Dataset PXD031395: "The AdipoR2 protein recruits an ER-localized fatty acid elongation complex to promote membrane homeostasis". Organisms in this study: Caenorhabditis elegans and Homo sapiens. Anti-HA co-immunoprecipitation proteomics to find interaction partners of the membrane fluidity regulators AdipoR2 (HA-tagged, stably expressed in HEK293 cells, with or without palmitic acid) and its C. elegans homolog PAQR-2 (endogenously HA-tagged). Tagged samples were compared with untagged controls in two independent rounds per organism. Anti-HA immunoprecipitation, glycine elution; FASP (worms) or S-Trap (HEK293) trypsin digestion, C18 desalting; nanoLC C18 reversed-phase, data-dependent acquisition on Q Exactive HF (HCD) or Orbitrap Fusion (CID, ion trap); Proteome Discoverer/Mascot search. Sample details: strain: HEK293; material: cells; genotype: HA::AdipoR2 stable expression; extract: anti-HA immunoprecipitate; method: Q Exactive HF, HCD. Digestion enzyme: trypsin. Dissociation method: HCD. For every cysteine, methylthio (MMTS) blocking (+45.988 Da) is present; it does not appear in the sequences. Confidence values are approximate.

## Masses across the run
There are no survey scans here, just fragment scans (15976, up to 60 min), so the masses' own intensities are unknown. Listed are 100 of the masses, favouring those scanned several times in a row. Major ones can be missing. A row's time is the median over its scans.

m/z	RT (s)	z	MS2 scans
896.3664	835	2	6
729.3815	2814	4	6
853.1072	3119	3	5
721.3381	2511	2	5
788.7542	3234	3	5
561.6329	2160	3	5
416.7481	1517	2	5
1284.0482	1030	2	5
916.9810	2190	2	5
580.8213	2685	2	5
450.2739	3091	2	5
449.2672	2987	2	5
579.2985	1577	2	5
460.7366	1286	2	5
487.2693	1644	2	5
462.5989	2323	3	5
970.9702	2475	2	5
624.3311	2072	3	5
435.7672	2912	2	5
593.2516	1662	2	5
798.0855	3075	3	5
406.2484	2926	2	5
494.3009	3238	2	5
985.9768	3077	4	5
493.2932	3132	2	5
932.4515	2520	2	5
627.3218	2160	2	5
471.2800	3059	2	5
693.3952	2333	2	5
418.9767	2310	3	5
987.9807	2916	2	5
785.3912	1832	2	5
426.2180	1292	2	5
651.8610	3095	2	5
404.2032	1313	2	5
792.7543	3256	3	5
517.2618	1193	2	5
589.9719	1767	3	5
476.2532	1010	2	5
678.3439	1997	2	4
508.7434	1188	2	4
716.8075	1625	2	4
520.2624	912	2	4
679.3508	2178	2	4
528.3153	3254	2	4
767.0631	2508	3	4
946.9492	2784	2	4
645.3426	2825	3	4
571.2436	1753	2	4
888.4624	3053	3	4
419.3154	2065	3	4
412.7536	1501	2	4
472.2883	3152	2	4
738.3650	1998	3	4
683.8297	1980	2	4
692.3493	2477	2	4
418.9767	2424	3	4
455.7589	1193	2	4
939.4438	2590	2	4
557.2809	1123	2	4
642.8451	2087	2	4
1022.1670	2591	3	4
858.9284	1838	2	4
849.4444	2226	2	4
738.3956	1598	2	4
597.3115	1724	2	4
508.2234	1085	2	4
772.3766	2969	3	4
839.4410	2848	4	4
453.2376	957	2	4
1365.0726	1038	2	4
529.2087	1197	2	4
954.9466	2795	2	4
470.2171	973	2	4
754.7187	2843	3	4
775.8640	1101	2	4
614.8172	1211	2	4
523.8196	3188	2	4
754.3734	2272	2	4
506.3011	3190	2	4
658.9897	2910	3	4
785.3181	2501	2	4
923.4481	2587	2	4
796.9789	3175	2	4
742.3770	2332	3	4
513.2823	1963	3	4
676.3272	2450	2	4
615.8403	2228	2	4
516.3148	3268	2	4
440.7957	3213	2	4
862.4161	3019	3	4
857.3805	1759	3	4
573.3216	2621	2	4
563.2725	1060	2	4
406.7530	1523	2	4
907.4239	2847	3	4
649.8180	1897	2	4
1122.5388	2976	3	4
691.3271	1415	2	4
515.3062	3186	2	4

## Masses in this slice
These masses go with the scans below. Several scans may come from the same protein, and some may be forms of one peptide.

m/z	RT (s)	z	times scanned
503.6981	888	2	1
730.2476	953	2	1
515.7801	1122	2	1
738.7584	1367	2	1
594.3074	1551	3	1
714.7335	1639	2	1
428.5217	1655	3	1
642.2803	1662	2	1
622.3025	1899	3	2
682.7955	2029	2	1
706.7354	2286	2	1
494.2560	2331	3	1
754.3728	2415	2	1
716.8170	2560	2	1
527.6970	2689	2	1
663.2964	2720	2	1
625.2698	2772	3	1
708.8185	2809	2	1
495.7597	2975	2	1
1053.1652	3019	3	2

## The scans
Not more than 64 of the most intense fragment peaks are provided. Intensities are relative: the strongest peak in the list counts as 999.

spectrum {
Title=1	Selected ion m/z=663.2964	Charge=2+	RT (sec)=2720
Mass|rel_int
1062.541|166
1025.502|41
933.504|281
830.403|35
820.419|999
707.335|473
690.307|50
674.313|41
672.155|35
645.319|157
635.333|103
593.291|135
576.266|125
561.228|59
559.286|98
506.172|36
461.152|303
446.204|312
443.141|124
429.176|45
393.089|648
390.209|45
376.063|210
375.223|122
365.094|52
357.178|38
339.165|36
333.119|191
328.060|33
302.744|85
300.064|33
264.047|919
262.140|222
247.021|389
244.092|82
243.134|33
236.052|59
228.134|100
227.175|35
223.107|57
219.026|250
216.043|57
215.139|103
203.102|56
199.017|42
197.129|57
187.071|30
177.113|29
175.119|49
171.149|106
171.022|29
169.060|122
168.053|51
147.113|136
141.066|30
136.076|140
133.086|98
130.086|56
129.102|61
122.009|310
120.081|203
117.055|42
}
Matched peaks: 147.11: y1, 262.14: y2, 375.22: y3, 593.29: y4, 707.34: y5, 820.42: y6, 933.50: y7, 1062.54: y8, 264.05: b2, 393.09: b3, 506.17: b4, 129.10: y1-H2O, 130.09: y1-NH3, 576.27: y4-NH3, 690.31: y5-NH3, 247.02: b2-NH3, 376.06: b3-NH3, 122.01: a1, 236.05: a2, 365.09: a3, 215.14: internal EI-CO, 227.18: internal II, 228.13: internal IN, 243.13: internal EI, 244.09: internal NE, 333.12: internal NW(+31.99), 339.17: internal NEI-H2O, 357.18: internal NEI, 446.20: internal INW(+31.99), 559.29: internal IINW(+31.99), 561.23: internal NW(+31.99)LD
Peptide: CNEIINW(+31.99)LDK (probable)
Source protein: Heat shock cognate 71 kDa protein (HSPA8, P11142)

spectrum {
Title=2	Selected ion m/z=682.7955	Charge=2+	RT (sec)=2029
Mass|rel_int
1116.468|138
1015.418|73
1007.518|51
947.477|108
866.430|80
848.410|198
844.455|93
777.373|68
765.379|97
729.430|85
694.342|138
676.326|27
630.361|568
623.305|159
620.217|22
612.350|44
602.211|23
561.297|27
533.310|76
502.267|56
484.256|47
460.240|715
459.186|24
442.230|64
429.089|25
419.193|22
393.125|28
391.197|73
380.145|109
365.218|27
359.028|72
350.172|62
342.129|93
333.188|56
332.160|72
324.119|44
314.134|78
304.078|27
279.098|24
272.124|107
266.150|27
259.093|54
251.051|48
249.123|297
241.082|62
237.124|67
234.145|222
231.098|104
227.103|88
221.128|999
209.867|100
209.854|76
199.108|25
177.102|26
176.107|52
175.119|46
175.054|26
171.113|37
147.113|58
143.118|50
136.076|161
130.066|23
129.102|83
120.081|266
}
Matched peaks: 147.11: y1, 234.15: y2, 460.24: y4, 623.31: y5, 694.34: y6, 765.38: y7, 866.43: y8, 1015.42: y9, 1116.47: y10, 249.12: b2, 350.17: b3, 129.10: y1-H2O, 442.23: y4-H2O, 676.33: y6-H2O, 848.41: y8-H2O, 332.16: b3-H2O, 221.13: a2, 199.11: internal PE-CO, 227.10: internal PE, 251.05: internal TC, 314.13: internal PES, 393.13: internal CTAA, 120.08: immonium F, 136.08: immonium Y
Peptide: TFTCTAAYPESK (confident)
Source protein: Immunoglobulin heavy constant alpha 1 (IGHA1, P01876)

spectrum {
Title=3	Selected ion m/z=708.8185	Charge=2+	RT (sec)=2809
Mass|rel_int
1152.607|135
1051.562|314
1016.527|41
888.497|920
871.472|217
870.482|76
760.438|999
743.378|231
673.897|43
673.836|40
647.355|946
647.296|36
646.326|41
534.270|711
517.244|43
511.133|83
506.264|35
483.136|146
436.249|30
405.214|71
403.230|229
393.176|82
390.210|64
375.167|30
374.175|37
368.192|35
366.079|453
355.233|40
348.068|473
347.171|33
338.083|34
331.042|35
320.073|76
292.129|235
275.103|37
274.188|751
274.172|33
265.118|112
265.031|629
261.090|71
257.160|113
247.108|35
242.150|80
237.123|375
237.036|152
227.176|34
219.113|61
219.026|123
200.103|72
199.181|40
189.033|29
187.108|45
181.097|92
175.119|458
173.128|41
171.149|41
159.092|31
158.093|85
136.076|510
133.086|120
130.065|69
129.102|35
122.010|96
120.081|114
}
Matched peaks: 175.12: y1, 274.19: y2, 403.23: y3, 534.27: y4, 647.36: y5, 760.44: y6, 888.50: y7, 1051.56: y8, 1152.61: y9, 265.03: b2, 366.08: b3, 158.09: y1-NH3, 257.16: y2-NH3, 517.24: y4-NH3, 870.48: y7-H2O, 871.47: y7-NH3, 348.07: b3-H2O, 511.13: b4-H2O, 122.01: a1, 237.04: a2, 338.08: a3, 199.18: internal LI-CO, 227.18: internal LI, 237.12: internal TY-CO, 242.15: internal QL, 247.11: internal TY-H2O, 261.09: internal ME, 265.12: internal TY, 292.13: internal YQ, 355.23: internal QLI, 374.18: internal IME, 375.17: internal TYQ-H2O, 393.18: internal TYQ, 405.21: internal YQL, 506.26: internal TYQL, 136.08: immonium Y
Peptide: CDTYQLIMEVR (confident)
Source protein: Desmocollin-1 (DSC1, Q08554), a common contaminant

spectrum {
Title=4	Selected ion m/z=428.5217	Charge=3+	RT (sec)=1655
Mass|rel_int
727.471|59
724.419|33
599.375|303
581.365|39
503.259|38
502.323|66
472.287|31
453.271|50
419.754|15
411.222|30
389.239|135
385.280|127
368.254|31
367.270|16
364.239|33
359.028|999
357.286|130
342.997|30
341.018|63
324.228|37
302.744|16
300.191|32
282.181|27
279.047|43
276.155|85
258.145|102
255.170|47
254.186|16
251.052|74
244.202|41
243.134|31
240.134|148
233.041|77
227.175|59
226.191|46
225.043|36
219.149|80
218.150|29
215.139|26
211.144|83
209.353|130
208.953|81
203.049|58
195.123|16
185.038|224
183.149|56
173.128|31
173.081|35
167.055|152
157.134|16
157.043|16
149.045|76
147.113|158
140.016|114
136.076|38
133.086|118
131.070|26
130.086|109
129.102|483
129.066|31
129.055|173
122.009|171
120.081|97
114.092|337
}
Matched peaks: 147.11: y1, 276.16: y2, 389.24: y3, 195.12: y3^2, 502.32: y4, 599.38: y5, 300.19: y5^2, 727.47: y6, 364.24: y6^2, 503.26: y8^2, 279.05: b2, 129.10: y1-H2O, 130.09: y1-NH3, 258.15: y2-H2O, 581.37: y5-H2O, 419.75: y7-H2O^2, 251.05: a2, 324.23: internal PLL, 453.27: internal PLLE
Peptide: ECCEKPLLEK (confident)
Source protein: Albumin (ALB, P02768)

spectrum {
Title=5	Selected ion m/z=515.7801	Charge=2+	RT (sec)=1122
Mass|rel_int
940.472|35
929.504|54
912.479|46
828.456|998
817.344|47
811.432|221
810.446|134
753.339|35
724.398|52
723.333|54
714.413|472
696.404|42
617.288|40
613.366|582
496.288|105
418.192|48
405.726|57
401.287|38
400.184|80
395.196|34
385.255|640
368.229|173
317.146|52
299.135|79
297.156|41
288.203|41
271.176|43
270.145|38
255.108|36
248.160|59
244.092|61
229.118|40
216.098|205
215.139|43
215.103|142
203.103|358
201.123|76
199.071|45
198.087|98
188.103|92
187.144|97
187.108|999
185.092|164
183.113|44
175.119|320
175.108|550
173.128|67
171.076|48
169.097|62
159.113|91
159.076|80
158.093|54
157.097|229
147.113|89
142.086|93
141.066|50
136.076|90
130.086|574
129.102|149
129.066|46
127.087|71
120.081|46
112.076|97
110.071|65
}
Matched peaks: 175.12: y1, 288.20: y2, 385.26: y3, 613.37: y5, 714.41: y6, 828.46: y7, 929.50: y8, 203.10: b2, 317.15: b3, 418.19: b4, 158.09: y1-NH3, 271.18: y2-NH3, 368.23: y3-NH3, 496.29: y4-H2O, 696.40: y6-H2O, 810.45: y7-H2O, 811.43: y7-NH3, 405.73: y7-H2O^2, 912.48: y8-NH3, 185.09: b2-H2O, 299.14: b3-H2O, 400.18: b4-H2O, 175.11: a2, 173.13: internal TV-CO, 183.11: internal TV-H2O, 188.10: internal TN-CO, 198.09: internal TN-H2O, 201.12: internal TV, 216.10: internal TN, 229.12: internal VE
Peptide: TTNTVEPLR (confident)
Source protein: Lymphocyte antigen 6D (LY6D, Q14210)

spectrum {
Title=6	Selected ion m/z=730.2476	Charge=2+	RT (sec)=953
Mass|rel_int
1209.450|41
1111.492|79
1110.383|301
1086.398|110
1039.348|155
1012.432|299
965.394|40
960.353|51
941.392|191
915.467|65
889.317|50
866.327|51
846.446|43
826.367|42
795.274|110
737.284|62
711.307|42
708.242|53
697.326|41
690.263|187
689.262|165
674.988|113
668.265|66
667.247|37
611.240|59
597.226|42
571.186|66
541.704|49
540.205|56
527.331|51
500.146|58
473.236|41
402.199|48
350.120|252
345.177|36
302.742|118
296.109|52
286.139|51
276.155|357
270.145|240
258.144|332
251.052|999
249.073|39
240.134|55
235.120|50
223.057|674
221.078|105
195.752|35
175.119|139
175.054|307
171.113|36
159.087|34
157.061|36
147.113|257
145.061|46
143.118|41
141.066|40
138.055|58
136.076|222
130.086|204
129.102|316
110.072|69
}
Matched peaks: 147.11: y1, 708.24: y6, 795.27: y7, 1039.35: y9, 1110.38: y10, 1209.45: y11, 251.05: b2, 350.12: b3, 129.10: y1-H2O, 130.09: y1-NH3, 223.06: a2
Peptide: TCVADESAEN(-17.03)CDK (likely)
Source protein: Albumin (ALB, P02768), if the peptide is right

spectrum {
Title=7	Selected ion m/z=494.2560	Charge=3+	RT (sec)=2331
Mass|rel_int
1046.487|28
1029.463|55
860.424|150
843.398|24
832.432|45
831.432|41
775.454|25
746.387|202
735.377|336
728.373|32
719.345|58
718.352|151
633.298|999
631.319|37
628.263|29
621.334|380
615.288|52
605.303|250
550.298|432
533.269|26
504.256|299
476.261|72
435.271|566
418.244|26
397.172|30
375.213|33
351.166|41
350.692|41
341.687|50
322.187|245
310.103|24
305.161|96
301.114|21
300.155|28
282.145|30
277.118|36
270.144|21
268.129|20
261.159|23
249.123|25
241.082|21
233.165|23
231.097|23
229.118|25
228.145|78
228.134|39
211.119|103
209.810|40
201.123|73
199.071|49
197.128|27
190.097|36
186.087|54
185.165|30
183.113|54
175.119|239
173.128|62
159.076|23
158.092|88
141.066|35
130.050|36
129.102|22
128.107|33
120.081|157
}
Matched peaks: 175.12: y1, 322.19: y2, 435.27: y3, 550.30: y4, 621.33: y5, 735.38: y6, 228.15: b2, 375.21: b3, 504.26: b4, 633.30: b5, 746.39: b6, 860.42: b7, 1046.49: b9, 158.09: y1-NH3, 305.16: y2-NH3, 418.24: y3-NH3, 533.27: y4-NH3, 718.35: y6-NH3, 831.43: y7-NH3, 211.12: b2-NH3, 615.29: b5-H2O, 728.37: b6-H2O, 843.40: b7-NH3, 1029.46: b9-NH3, 476.26: a4, 605.30: a5, 832.43: a7, 186.09: internal NA, 201.12: internal DL-CO, 228.13: internal LN, 229.12: internal DL, 233.17: internal LF-CO, 249.12: internal FE-CO, 261.16: internal LF, 277.12: internal FE, 300.16: internal ADL, 301.11: internal NAD, 120.08: immonium F
Peptide: ARFEELNADLFR (confident)
Source protein: Heat shock cognate 71 kDa protein (HSPA8, P11142) (or a close relative)

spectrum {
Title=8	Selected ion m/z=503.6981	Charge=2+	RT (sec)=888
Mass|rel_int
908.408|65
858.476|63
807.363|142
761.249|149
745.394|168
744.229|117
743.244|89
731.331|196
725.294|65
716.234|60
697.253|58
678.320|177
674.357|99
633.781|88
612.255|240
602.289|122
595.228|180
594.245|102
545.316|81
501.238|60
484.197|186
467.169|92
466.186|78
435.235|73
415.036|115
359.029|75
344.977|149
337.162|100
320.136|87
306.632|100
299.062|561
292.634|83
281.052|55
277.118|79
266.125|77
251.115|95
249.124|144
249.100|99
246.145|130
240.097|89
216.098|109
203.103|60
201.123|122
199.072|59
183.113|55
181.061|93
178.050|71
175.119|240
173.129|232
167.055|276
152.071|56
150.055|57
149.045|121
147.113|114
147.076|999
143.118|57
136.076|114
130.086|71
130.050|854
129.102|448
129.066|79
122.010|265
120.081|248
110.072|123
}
Matched peaks: 147.08: y1, 246.15: y2, 266.13: b2, 337.16: b3, 484.20: b4, 612.26: b5, 306.63: b5^2, 761.25: b6, 129.07: y1-H2O, 130.05: y1-NH3, 249.10: b2-NH3, 320.14: b3-NH3, 466.19: b4-H2O, 467.17: b4-NH3, 594.25: b5-H2O, 595.23: b5-NH3, 697.25: b6-CH4SO, 743.24: b6-H2O, 744.23: b6-NH3, 110.07: immonium H
Peptide: QHAM(+15.99)QCVQ (confident)
Source protein: Four and a half LIM domains protein 2 (FHL2, Q14192)

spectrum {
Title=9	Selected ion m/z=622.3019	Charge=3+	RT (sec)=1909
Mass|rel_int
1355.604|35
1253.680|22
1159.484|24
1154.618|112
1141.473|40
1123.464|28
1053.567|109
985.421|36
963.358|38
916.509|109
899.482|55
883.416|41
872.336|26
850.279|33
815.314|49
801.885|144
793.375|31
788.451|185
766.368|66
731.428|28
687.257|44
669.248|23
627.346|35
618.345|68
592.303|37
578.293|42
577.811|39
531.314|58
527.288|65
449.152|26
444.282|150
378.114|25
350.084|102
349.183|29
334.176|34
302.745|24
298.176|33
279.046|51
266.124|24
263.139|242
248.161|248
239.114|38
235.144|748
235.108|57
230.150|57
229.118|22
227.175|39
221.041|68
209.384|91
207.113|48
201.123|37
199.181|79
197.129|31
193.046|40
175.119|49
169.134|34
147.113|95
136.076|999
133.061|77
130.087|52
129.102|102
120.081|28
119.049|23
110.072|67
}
Matched peaks: 147.11: y1, 248.16: y2, 444.28: y4, 531.31: y5, 618.35: y6, 731.43: y7, 788.45: y8, 916.51: y9, 1053.57: y10, 527.29: y10^2, 1154.62: y11, 577.81: y11^2, 1253.68: y12, 627.35: y12^2, 766.37: y14^2, 801.89: y15^2, 883.42: y16^2, 263.14: b2, 334.18: b3, 129.10: y1-H2O, 130.09: y1-NH3, 230.15: y2-H2O, 899.48: y9-NH3, 793.38: y15-NH3^2, 235.14: a2, 169.13: internal PV-CO, 193.05: internal AC-CO, 197.13: internal PV, 201.12: internal VT, 207.11: internal YA-CO, 221.04: internal AC, 229.12: internal EV, 235.11: internal YA, 239.11: internal TH, 266.12: internal HQ, 279.05: internal CE, 298.18: internal PVT, 350.08: internal ACE, 378.11: internal CEV, 449.15: internal ACEV, 110.07: immonium H, 136.08: immonium Y
Peptide: VYACEVTHQGLSSPVTK (confident)
Source protein: Immunoglobulin kappa light chain (P0DOX7) (or a close relative)

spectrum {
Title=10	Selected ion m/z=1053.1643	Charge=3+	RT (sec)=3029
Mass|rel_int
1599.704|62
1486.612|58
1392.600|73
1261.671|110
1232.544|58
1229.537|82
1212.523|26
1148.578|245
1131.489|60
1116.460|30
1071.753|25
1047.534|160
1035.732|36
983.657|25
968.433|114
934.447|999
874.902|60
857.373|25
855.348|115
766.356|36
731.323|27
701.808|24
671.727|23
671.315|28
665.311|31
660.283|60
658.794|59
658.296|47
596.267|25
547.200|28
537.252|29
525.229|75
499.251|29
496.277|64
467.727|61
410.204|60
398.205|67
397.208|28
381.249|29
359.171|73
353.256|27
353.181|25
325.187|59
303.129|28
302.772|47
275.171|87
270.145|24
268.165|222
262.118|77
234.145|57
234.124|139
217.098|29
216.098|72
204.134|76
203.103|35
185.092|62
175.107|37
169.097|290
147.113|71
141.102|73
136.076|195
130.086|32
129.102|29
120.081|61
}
Matched peaks: 147.11: y1, 204.13: y2, 275.17: y3, 537.25: y5, 665.31: y6, 766.36: y7, 934.45: y9, 467.73: y9^2, 1047.53: y10, 1148.58: y11, 1261.67: y12, 262.12: b2, 359.17: b3, 671.32: b6, 857.37: b8, 1116.46: b11, 1229.54: b12, 1392.60: b13, 129.10: y1-H2O, 130.09: y1-NH3, 1212.52: b12-NH3, 234.12: a2, 141.10: internal PA-CO, 169.10: internal PA, 175.11: internal TT-CO, 185.09: internal PS, 203.10: internal TT, 216.10: internal SQ, 270.15: internal PAT, 303.13: internal SSQ, 398.21: internal PATQ, 410.20: internal PPSQ, 525.23: internal PPSQD, 547.20: internal PATQC, 596.27: internal PPSQDA, 660.28: internal PATQCL, 120.08: immonium F, 136.08: immonium Y
Peptide: NFPPSQDASGDLYTTSSQLTLPATQCLAGK (confident)
Source protein: Immunoglobulin heavy constant alpha 1 (IGHA1, P01876)

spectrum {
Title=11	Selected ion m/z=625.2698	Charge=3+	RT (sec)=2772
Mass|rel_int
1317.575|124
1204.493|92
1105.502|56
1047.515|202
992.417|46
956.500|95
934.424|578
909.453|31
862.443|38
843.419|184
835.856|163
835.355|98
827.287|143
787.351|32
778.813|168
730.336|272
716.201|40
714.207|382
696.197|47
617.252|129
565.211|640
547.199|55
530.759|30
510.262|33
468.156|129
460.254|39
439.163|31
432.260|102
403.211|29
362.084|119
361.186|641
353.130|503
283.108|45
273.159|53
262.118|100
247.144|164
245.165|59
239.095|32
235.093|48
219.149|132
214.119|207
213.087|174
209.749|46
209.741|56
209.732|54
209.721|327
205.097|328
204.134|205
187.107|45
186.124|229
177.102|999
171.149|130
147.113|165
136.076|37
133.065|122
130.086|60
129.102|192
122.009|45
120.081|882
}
Matched peaks: 147.11: y1, 204.13: y2, 353.13: y3, 468.16: y4, 565.21: y5, 283.11: y5^2, 714.21: y6, 827.29: y7, 778.81: y13^2, 835.36: y14^2, 205.10: b2, 934.42: b8, 1047.52: b9, 129.10: y1-H2O, 130.09: y1-NH3, 186.12: y2-H2O, 187.11: y2-NH3, 547.20: y5-H2O, 696.20: y6-H2O, 177.10: a2, 213.09: internal PD, 362.08: internal CPD, 120.08: immonium F, 835.86: y14^2 iso1
Peptide: GFLTERDDILCPDCGK (confident)
Source protein: Four and a half LIM domains protein 2 (FHL2, Q14192)

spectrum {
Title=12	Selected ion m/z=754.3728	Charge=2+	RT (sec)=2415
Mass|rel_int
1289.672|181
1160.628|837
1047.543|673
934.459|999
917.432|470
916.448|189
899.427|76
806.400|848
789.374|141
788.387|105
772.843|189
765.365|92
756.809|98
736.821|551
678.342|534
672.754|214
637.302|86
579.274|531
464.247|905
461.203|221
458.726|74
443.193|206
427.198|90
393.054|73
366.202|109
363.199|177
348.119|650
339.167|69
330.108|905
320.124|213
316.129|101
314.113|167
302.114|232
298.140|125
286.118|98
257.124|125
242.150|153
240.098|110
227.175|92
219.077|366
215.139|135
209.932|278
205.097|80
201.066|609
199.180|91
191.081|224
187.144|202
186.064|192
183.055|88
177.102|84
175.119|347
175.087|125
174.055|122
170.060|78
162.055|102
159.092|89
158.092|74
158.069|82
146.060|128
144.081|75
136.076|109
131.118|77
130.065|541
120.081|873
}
Matched peaks: 934.46: y8, 1047.54: y9, 1160.63: y10, 1289.67: y11, 916.45: y8-H2O, 917.43: y8-NH3, 458.73: y8-H2O^2, 443.19: b4-H2O, 199.18: internal LI-CO, 227.18: internal LI
Peptide: MST(+27.99)LISDPLDIM(+15.99)K (possible)
Source protein: Globin family profile domain-containing protein (CELE_F09E10.5, Q19248, Caenorhabditis elegans), if the peptide is right

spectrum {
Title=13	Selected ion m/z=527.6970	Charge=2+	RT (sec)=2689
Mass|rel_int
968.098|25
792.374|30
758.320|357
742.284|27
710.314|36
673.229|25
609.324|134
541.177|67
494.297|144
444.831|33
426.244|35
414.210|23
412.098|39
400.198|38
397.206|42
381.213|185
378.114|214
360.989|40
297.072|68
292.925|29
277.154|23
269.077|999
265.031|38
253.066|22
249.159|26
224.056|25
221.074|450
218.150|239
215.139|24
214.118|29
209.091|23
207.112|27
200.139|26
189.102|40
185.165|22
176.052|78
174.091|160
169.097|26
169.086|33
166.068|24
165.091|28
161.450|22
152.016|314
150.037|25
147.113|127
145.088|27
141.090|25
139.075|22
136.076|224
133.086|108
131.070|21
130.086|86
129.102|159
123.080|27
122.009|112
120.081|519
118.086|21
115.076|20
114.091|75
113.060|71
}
Matched peaks: 147.11: y1, 218.15: y2, 381.21: y3, 494.30: y4, 609.32: y5, 758.32: y6, 297.07: b2, 129.10: y1-H2O, 130.09: y1-NH3, 200.14: y2-H2O, 122.01: a1, 269.08: a2, 249.16: internal LY-CO, 265.03: internal CD, 277.15: internal LY, 378.11: internal CDL, 412.10: internal FCD, 541.18: internal CDLY, 120.08: immonium F, 136.08: immonium Y
Peptide: CFCDLYAK (confident)
Source protein: Four and a half LIM domains protein 2 (FHL2, Q14192)

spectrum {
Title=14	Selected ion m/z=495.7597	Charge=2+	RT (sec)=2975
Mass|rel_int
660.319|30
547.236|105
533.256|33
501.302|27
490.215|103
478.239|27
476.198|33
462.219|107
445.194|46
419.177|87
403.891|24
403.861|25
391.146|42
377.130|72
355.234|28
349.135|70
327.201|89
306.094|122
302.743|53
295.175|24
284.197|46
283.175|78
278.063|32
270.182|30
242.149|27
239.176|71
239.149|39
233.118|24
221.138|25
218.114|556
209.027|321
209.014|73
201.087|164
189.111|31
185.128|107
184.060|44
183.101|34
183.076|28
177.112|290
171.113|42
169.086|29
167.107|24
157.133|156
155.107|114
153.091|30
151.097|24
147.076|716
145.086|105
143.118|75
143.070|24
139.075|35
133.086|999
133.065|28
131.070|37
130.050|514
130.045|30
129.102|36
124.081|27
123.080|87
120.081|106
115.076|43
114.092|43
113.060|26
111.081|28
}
Matched peaks: 147.08: y1, 218.11: y2, 501.30: y5, 185.13: b2, 391.15: b4, 490.22: b5, 660.32: b7, 130.05: y1-NH3, 201.09: y2-NH3, 157.13: a2, 462.22: a5, 242.15: internal GIA, 270.18: internal GVI, 278.06: internal ACG, 284.20: internal IGI, 306.09: internal CGV, 327.20: internal GVIG, 355.23: internal IGIA, 377.13: internal ACGV, 419.18: internal CGVI
Peptide: LACGVIGIAQ (confident)
Source protein: Superoxide dismutase [Cu-Zn] (SOD1, P00441)

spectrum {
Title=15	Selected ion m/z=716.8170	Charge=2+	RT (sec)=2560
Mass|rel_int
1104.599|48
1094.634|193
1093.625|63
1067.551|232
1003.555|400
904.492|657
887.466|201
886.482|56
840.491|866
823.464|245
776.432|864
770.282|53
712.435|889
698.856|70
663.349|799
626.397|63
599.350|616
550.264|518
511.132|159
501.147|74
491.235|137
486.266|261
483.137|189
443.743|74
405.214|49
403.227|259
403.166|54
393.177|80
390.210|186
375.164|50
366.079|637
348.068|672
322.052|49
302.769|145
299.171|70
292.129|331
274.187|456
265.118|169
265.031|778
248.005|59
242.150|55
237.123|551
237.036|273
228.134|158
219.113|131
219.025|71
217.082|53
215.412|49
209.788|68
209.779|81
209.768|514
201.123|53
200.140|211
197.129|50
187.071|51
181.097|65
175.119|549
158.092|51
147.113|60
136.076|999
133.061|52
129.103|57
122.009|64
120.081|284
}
Relative to scan 3, the neutral mass is about 16.00 Da heavier. Recurring here: scan 3's b2, b3, y1, y2 and y3. Shifted by that mass: that scan's y4 to 550.26, y5 to 663.35, y6 to 776.43, y7 to 904.49, y8 to 1067.55.
Matched peaks: 175.12: y1, 274.19: y2, 403.23: y3, 550.26: y4, 663.35: y5, 776.43: y6, 904.49: y7, 1067.55: y8, 265.03: b2, 366.08: b3, 770.28: b6, 158.09: y1-NH3, 486.27: y4-CH4SO, 599.35: y5-CH4SO, 712.44: y6-CH4SO, 840.49: y7-CH4SO, 886.48: y7-H2O, 887.47: y7-NH3, 443.74: y7-H2O^2, 1003.56: y8-CH4SO, 1104.60: y9-CH4SO, 348.07: b3-H2O, 511.13: b4-H2O, 122.01: a1, 237.04: a2, 217.08: internal DT, 237.12: internal TY-CO, 242.15: internal QL, 265.12: internal TY, 292.13: internal YQ, 375.16: internal TYQ-H2O, 393.18: internal TYQ, 405.21: internal YQL, 136.08: immonium Y
Peptide: CDTYQLIM(+15.99)EVR (confident)
Source protein: Desmocollin-1 (DSC1, Q08554), a common contaminant

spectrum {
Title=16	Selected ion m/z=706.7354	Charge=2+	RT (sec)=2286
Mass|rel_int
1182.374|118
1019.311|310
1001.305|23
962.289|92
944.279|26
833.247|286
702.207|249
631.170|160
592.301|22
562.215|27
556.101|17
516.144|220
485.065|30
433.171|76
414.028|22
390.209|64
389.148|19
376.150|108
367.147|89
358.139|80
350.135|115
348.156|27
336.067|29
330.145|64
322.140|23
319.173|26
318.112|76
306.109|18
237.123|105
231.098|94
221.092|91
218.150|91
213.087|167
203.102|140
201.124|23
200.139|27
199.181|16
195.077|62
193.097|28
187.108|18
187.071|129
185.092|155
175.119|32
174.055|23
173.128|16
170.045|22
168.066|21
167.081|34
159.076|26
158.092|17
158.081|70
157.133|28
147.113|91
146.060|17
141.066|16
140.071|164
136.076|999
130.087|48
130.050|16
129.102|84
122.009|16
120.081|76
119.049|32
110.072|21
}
Matched peaks: 147.11: y1, 218.15: y2, 367.15: y3, 516.14: y4, 631.17: y5, 702.21: y6, 833.25: y7, 962.29: y8, 1019.31: y9, 1182.37: y10, 231.10: b2, 129.10: y1-H2O, 130.09: y1-NH3, 200.14: y2-H2O, 201.12: y2-NH3, 944.28: y8-H2O, 1001.31: y9-H2O, 213.09: b2-H2O, 376.15: b3-H2O, 433.17: b4-H2O, 562.22: b5-H2O, 203.10: a2, 159.08: internal GE-CO, 187.07: internal GE, 193.10: internal YG-CO, 221.09: internal YG, 318.11: internal GEM, 322.14: internal TYG, 336.07: internal ADC, 350.14: internal YGE, 389.15: internal GEMA, 414.03: internal DCC, 485.07: internal ADCC, 136.08: immonium Y
Peptide: ETYGEMADCCAK (confident)
Source protein: Albumin (ALB, P02768)

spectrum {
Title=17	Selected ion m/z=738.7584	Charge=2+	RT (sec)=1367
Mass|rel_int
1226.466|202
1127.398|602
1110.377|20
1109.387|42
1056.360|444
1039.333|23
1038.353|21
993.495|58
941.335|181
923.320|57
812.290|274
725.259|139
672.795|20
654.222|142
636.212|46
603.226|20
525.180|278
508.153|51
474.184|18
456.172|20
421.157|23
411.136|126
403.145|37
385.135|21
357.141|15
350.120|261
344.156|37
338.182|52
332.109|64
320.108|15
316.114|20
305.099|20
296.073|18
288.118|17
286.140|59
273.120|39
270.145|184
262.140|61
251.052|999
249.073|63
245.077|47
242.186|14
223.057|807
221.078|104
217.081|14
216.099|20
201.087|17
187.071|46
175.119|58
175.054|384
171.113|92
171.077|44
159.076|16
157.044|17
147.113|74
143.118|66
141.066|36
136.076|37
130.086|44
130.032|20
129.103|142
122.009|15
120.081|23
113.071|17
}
Matched peaks: 147.11: y1, 262.14: y2, 411.14: y3, 525.18: y4, 654.22: y5, 725.26: y6, 812.29: y7, 941.34: y8, 1056.36: y9, 1127.40: y10, 1226.47: y11, 251.05: b2, 350.12: b3, 421.16: b4, 129.10: y1-H2O, 130.09: y1-NH3, 508.15: y4-NH3, 636.21: y5-H2O, 923.32: y8-H2O, 1038.35: y9-H2O, 1039.33: y9-NH3, 1109.39: y10-H2O, 1110.38: y10-NH3, 332.11: b3-H2O, 403.15: b4-H2O, 223.06: a2, 141.07: internal SA-H2O, 143.12: internal VA-CO, 159.08: internal SA, 171.11: internal VA, 187.07: internal AD, 201.09: internal AE, 217.08: internal ES, 221.08: internal CV-CO, 245.08: internal DE, 249.07: internal CV, 286.14: internal VAD, 288.12: internal ESA, 316.11: internal ADE, 320.11: internal CVA
Peptide: TCVADESAENCDK (confident)
Source protein: Albumin (ALB, P02768)

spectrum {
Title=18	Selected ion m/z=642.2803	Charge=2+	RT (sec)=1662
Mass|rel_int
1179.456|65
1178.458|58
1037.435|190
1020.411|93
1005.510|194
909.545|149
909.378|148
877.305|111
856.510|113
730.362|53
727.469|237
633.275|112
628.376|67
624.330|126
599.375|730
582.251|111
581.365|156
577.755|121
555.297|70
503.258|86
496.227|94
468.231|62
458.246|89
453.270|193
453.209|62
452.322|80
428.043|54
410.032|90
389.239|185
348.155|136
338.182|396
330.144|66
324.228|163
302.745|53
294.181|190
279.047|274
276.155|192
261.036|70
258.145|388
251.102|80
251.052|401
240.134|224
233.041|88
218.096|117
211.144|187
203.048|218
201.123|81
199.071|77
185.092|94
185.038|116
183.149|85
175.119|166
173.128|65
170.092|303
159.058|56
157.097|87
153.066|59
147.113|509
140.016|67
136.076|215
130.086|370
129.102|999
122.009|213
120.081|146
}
The same neutral mass as scan 4, at another charge and at about the same time. Shared peaks include scan 4's b2, y1, y2, y3, y5, y6 and y8^2.
Matched peaks: 147.11: y1, 276.16: y2, 389.24: y3, 599.38: y5, 727.47: y6, 856.51: y7, 1005.51: y8, 503.26: y8^2, 577.76: y9^2, 279.05: b2, 428.04: b3, 129.10: y1-H2O, 130.09: y1-NH3, 258.15: y2-H2O, 581.37: y5-H2O, 261.04: b2-H2O, 410.03: b3-H2O, 877.31: b7-H2O, 251.05: a2, 633.28: precursor-H2O^2, 183.15: internal PL-CO, 211.14: internal PL, 324.23: internal PLL, 452.32: internal KPLL, 453.27: internal PLLE
Peptide: ECCEKPLLEK (confident)
Source protein: Albumin (ALB, P02768)

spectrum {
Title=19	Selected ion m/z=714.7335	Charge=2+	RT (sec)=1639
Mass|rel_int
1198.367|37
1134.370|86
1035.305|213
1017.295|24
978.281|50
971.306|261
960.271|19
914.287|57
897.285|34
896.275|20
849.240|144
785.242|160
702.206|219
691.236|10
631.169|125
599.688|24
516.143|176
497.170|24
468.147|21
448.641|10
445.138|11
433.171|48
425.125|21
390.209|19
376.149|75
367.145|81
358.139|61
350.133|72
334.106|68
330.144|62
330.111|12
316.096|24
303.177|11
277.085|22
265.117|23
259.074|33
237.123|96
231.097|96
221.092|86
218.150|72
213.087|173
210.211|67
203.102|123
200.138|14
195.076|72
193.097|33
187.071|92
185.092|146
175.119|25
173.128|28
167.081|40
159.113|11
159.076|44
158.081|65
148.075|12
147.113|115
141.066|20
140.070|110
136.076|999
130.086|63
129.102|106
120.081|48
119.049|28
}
Against scan 16, the neutral mass is about 16.00 Da heavier. Recurring here: scan 16's b2, y1, y2, y3, y4, y5 and y6. Moved by the same mass: scan 16's y7 to 849.24, y8 to 978.28, y9 to 1035.31, y10 to 1198.37.
Matched peaks: 147.11: y1, 218.15: y2, 367.15: y3, 516.14: y4, 631.17: y5, 702.21: y6, 849.24: y7, 425.13: y7^2, 978.28: y8, 1035.31: y9, 1198.37: y10, 599.69: y10^2, 231.10: b2, 129.10: y1-H2O, 130.09: y1-NH3, 200.14: y2-H2O, 785.24: y7-CH4SO, 914.29: y8-CH4SO, 960.27: y8-H2O, 971.31: y9-CH4SO, 1017.30: y9-H2O, 1134.37: y10-CH4SO, 213.09: b2-H2O, 376.15: b3-H2O, 433.17: b4-H2O, 203.10: a2, 159.08: internal GE-CO, 187.07: internal GE, 193.10: internal YG-CO, 221.09: internal YG, 237.12: internal TY-CO, 259.07: internal EM(+15.99)-H2O, 265.12: internal TY, 277.09: internal EM(+15.99), 316.10: internal GEM(+15.99)-H2O, 334.11: internal GEM(+15.99), 350.13: internal YGE, 497.17: internal YGEM(+15.99), 136.08: immonium Y
Peptide: ETYGEM(+15.99)ADCCAK (confident)
Source protein: Albumin (ALB, P02768)

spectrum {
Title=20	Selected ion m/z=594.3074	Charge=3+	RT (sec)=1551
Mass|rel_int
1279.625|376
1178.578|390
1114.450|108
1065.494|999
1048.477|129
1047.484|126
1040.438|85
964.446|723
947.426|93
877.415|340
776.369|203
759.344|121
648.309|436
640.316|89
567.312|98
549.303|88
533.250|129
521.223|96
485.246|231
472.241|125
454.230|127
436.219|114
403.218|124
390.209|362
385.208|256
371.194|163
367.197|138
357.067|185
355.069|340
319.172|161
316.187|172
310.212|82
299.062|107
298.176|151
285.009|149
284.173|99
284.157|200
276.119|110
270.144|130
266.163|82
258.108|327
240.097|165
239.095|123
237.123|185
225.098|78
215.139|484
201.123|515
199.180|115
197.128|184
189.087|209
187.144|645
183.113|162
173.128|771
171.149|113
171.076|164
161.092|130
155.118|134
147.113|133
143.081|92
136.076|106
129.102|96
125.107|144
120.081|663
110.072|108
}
Matched peaks: 147.11: y1, 284.17: y2, 485.25: y4, 648.31: y5, 776.37: y6, 877.42: y7, 964.45: y8, 1065.49: y9, 533.25: y9^2, 1178.58: y10, 1279.63: y11, 640.32: y11^2, 201.12: b2, 129.10: y1-H2O, 266.16: y2-H2O, 759.34: y6-NH3, 947.43: y8-NH3, 1047.48: y9-H2O, 1048.48: y9-NH3, 183.11: b2-H2O, 270.14: b3-H2O, 371.19: b4-H2O, 173.13: a2, 161.09: internal ST-CO, 171.08: internal ST-H2O, 187.14: internal TL-CO, 189.09: internal ST, 197.13: internal TL-H2O, 215.14: internal TL, 225.10: internal SH, 258.11: internal SST-H2O, 276.12: internal SST, 298.18: internal TLT-H2O, 316.19: internal TLT, 403.22: internal STLT, 110.07: immonium H, 136.08: immonium Y
Peptide: LSSTLTLTSTQYNSHK (confident)

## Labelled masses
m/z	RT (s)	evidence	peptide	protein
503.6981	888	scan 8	QHAM(+15.99)QCVQ	FHL2
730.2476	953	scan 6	TCVADESAEN(-17.03)CDK (uncertain)	ALB, if the peptide is right
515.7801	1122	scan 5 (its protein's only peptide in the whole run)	TTNTVEPLR	LY6D (rests on one peptide)
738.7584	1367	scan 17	TCVADESAENCDK	ALB
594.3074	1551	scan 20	LSSTLTLTSTQYNSHK	-
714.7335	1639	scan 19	ETYGEM(+15.99)ADCCAK	ALB
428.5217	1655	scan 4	ECCEKPLLEK	ALB
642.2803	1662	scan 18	ECCEKPLLEK	ALB
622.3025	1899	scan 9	VYACEVTHQGLSSPVTK	Immunoglobulin kappa light chain (P0DOX7) (or a close relative)
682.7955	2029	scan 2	TFTCTAAYPESK	IGHA1
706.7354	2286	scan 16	ETYGEMADCCAK	ALB
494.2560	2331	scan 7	ARFEELNADLFR	HSPA8 (or a close relative)
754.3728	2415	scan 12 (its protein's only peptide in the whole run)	MST(+27.99)LISDPLDIM(+15.99)K (only a guess)	Globin family profile domain-containing protein (Q19248), if the peptide is right (rests on one peptide)
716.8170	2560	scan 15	CDTYQLIM(+15.99)EVR	DSC1, a contaminant
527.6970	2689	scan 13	CFCDLYAK	FHL2
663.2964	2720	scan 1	CNEIINW(+31.99)LDK	HSPA8
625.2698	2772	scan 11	GFLTERDDILCPDCGK	FHL2
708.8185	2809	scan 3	CDTYQLIMEVR	DSC1, a contaminant
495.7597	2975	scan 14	LACGVIGIAQ	SOD1
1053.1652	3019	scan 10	NFPPSQDASGDLYTTSSQLTLPATQCLAGK	IGHA1

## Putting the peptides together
- Scans 1 and 7: 2 peptides of Heat shock cognate 71 kDa protein (HSPA8, P11142). These scans cover residues 300-311 and 574-583 of its 646 residues. 1 of the peptides could also come from a close relative.
- Scans 2 and 10: 2 peptides of Immunoglobulin heavy constant alpha 1 (IGHA1, P01876). These scans cover residues 52-81 and 201-212 of its 398 residues.
- Scans 4, 16, 17, 18 and 19: 3 peptides of Albumin (ALB, P02768). These scans cover residues 76-88, 106-117 and 301-310 of its 609 residues. Scan 6 may belong here too.
- Scans 8, 11 and 13: 3 peptides of Four and a half LIM domains protein 2 (FHL2, Q14192). These scans cover residues 157-164, 212-219 and 262-277 of its 279 residues.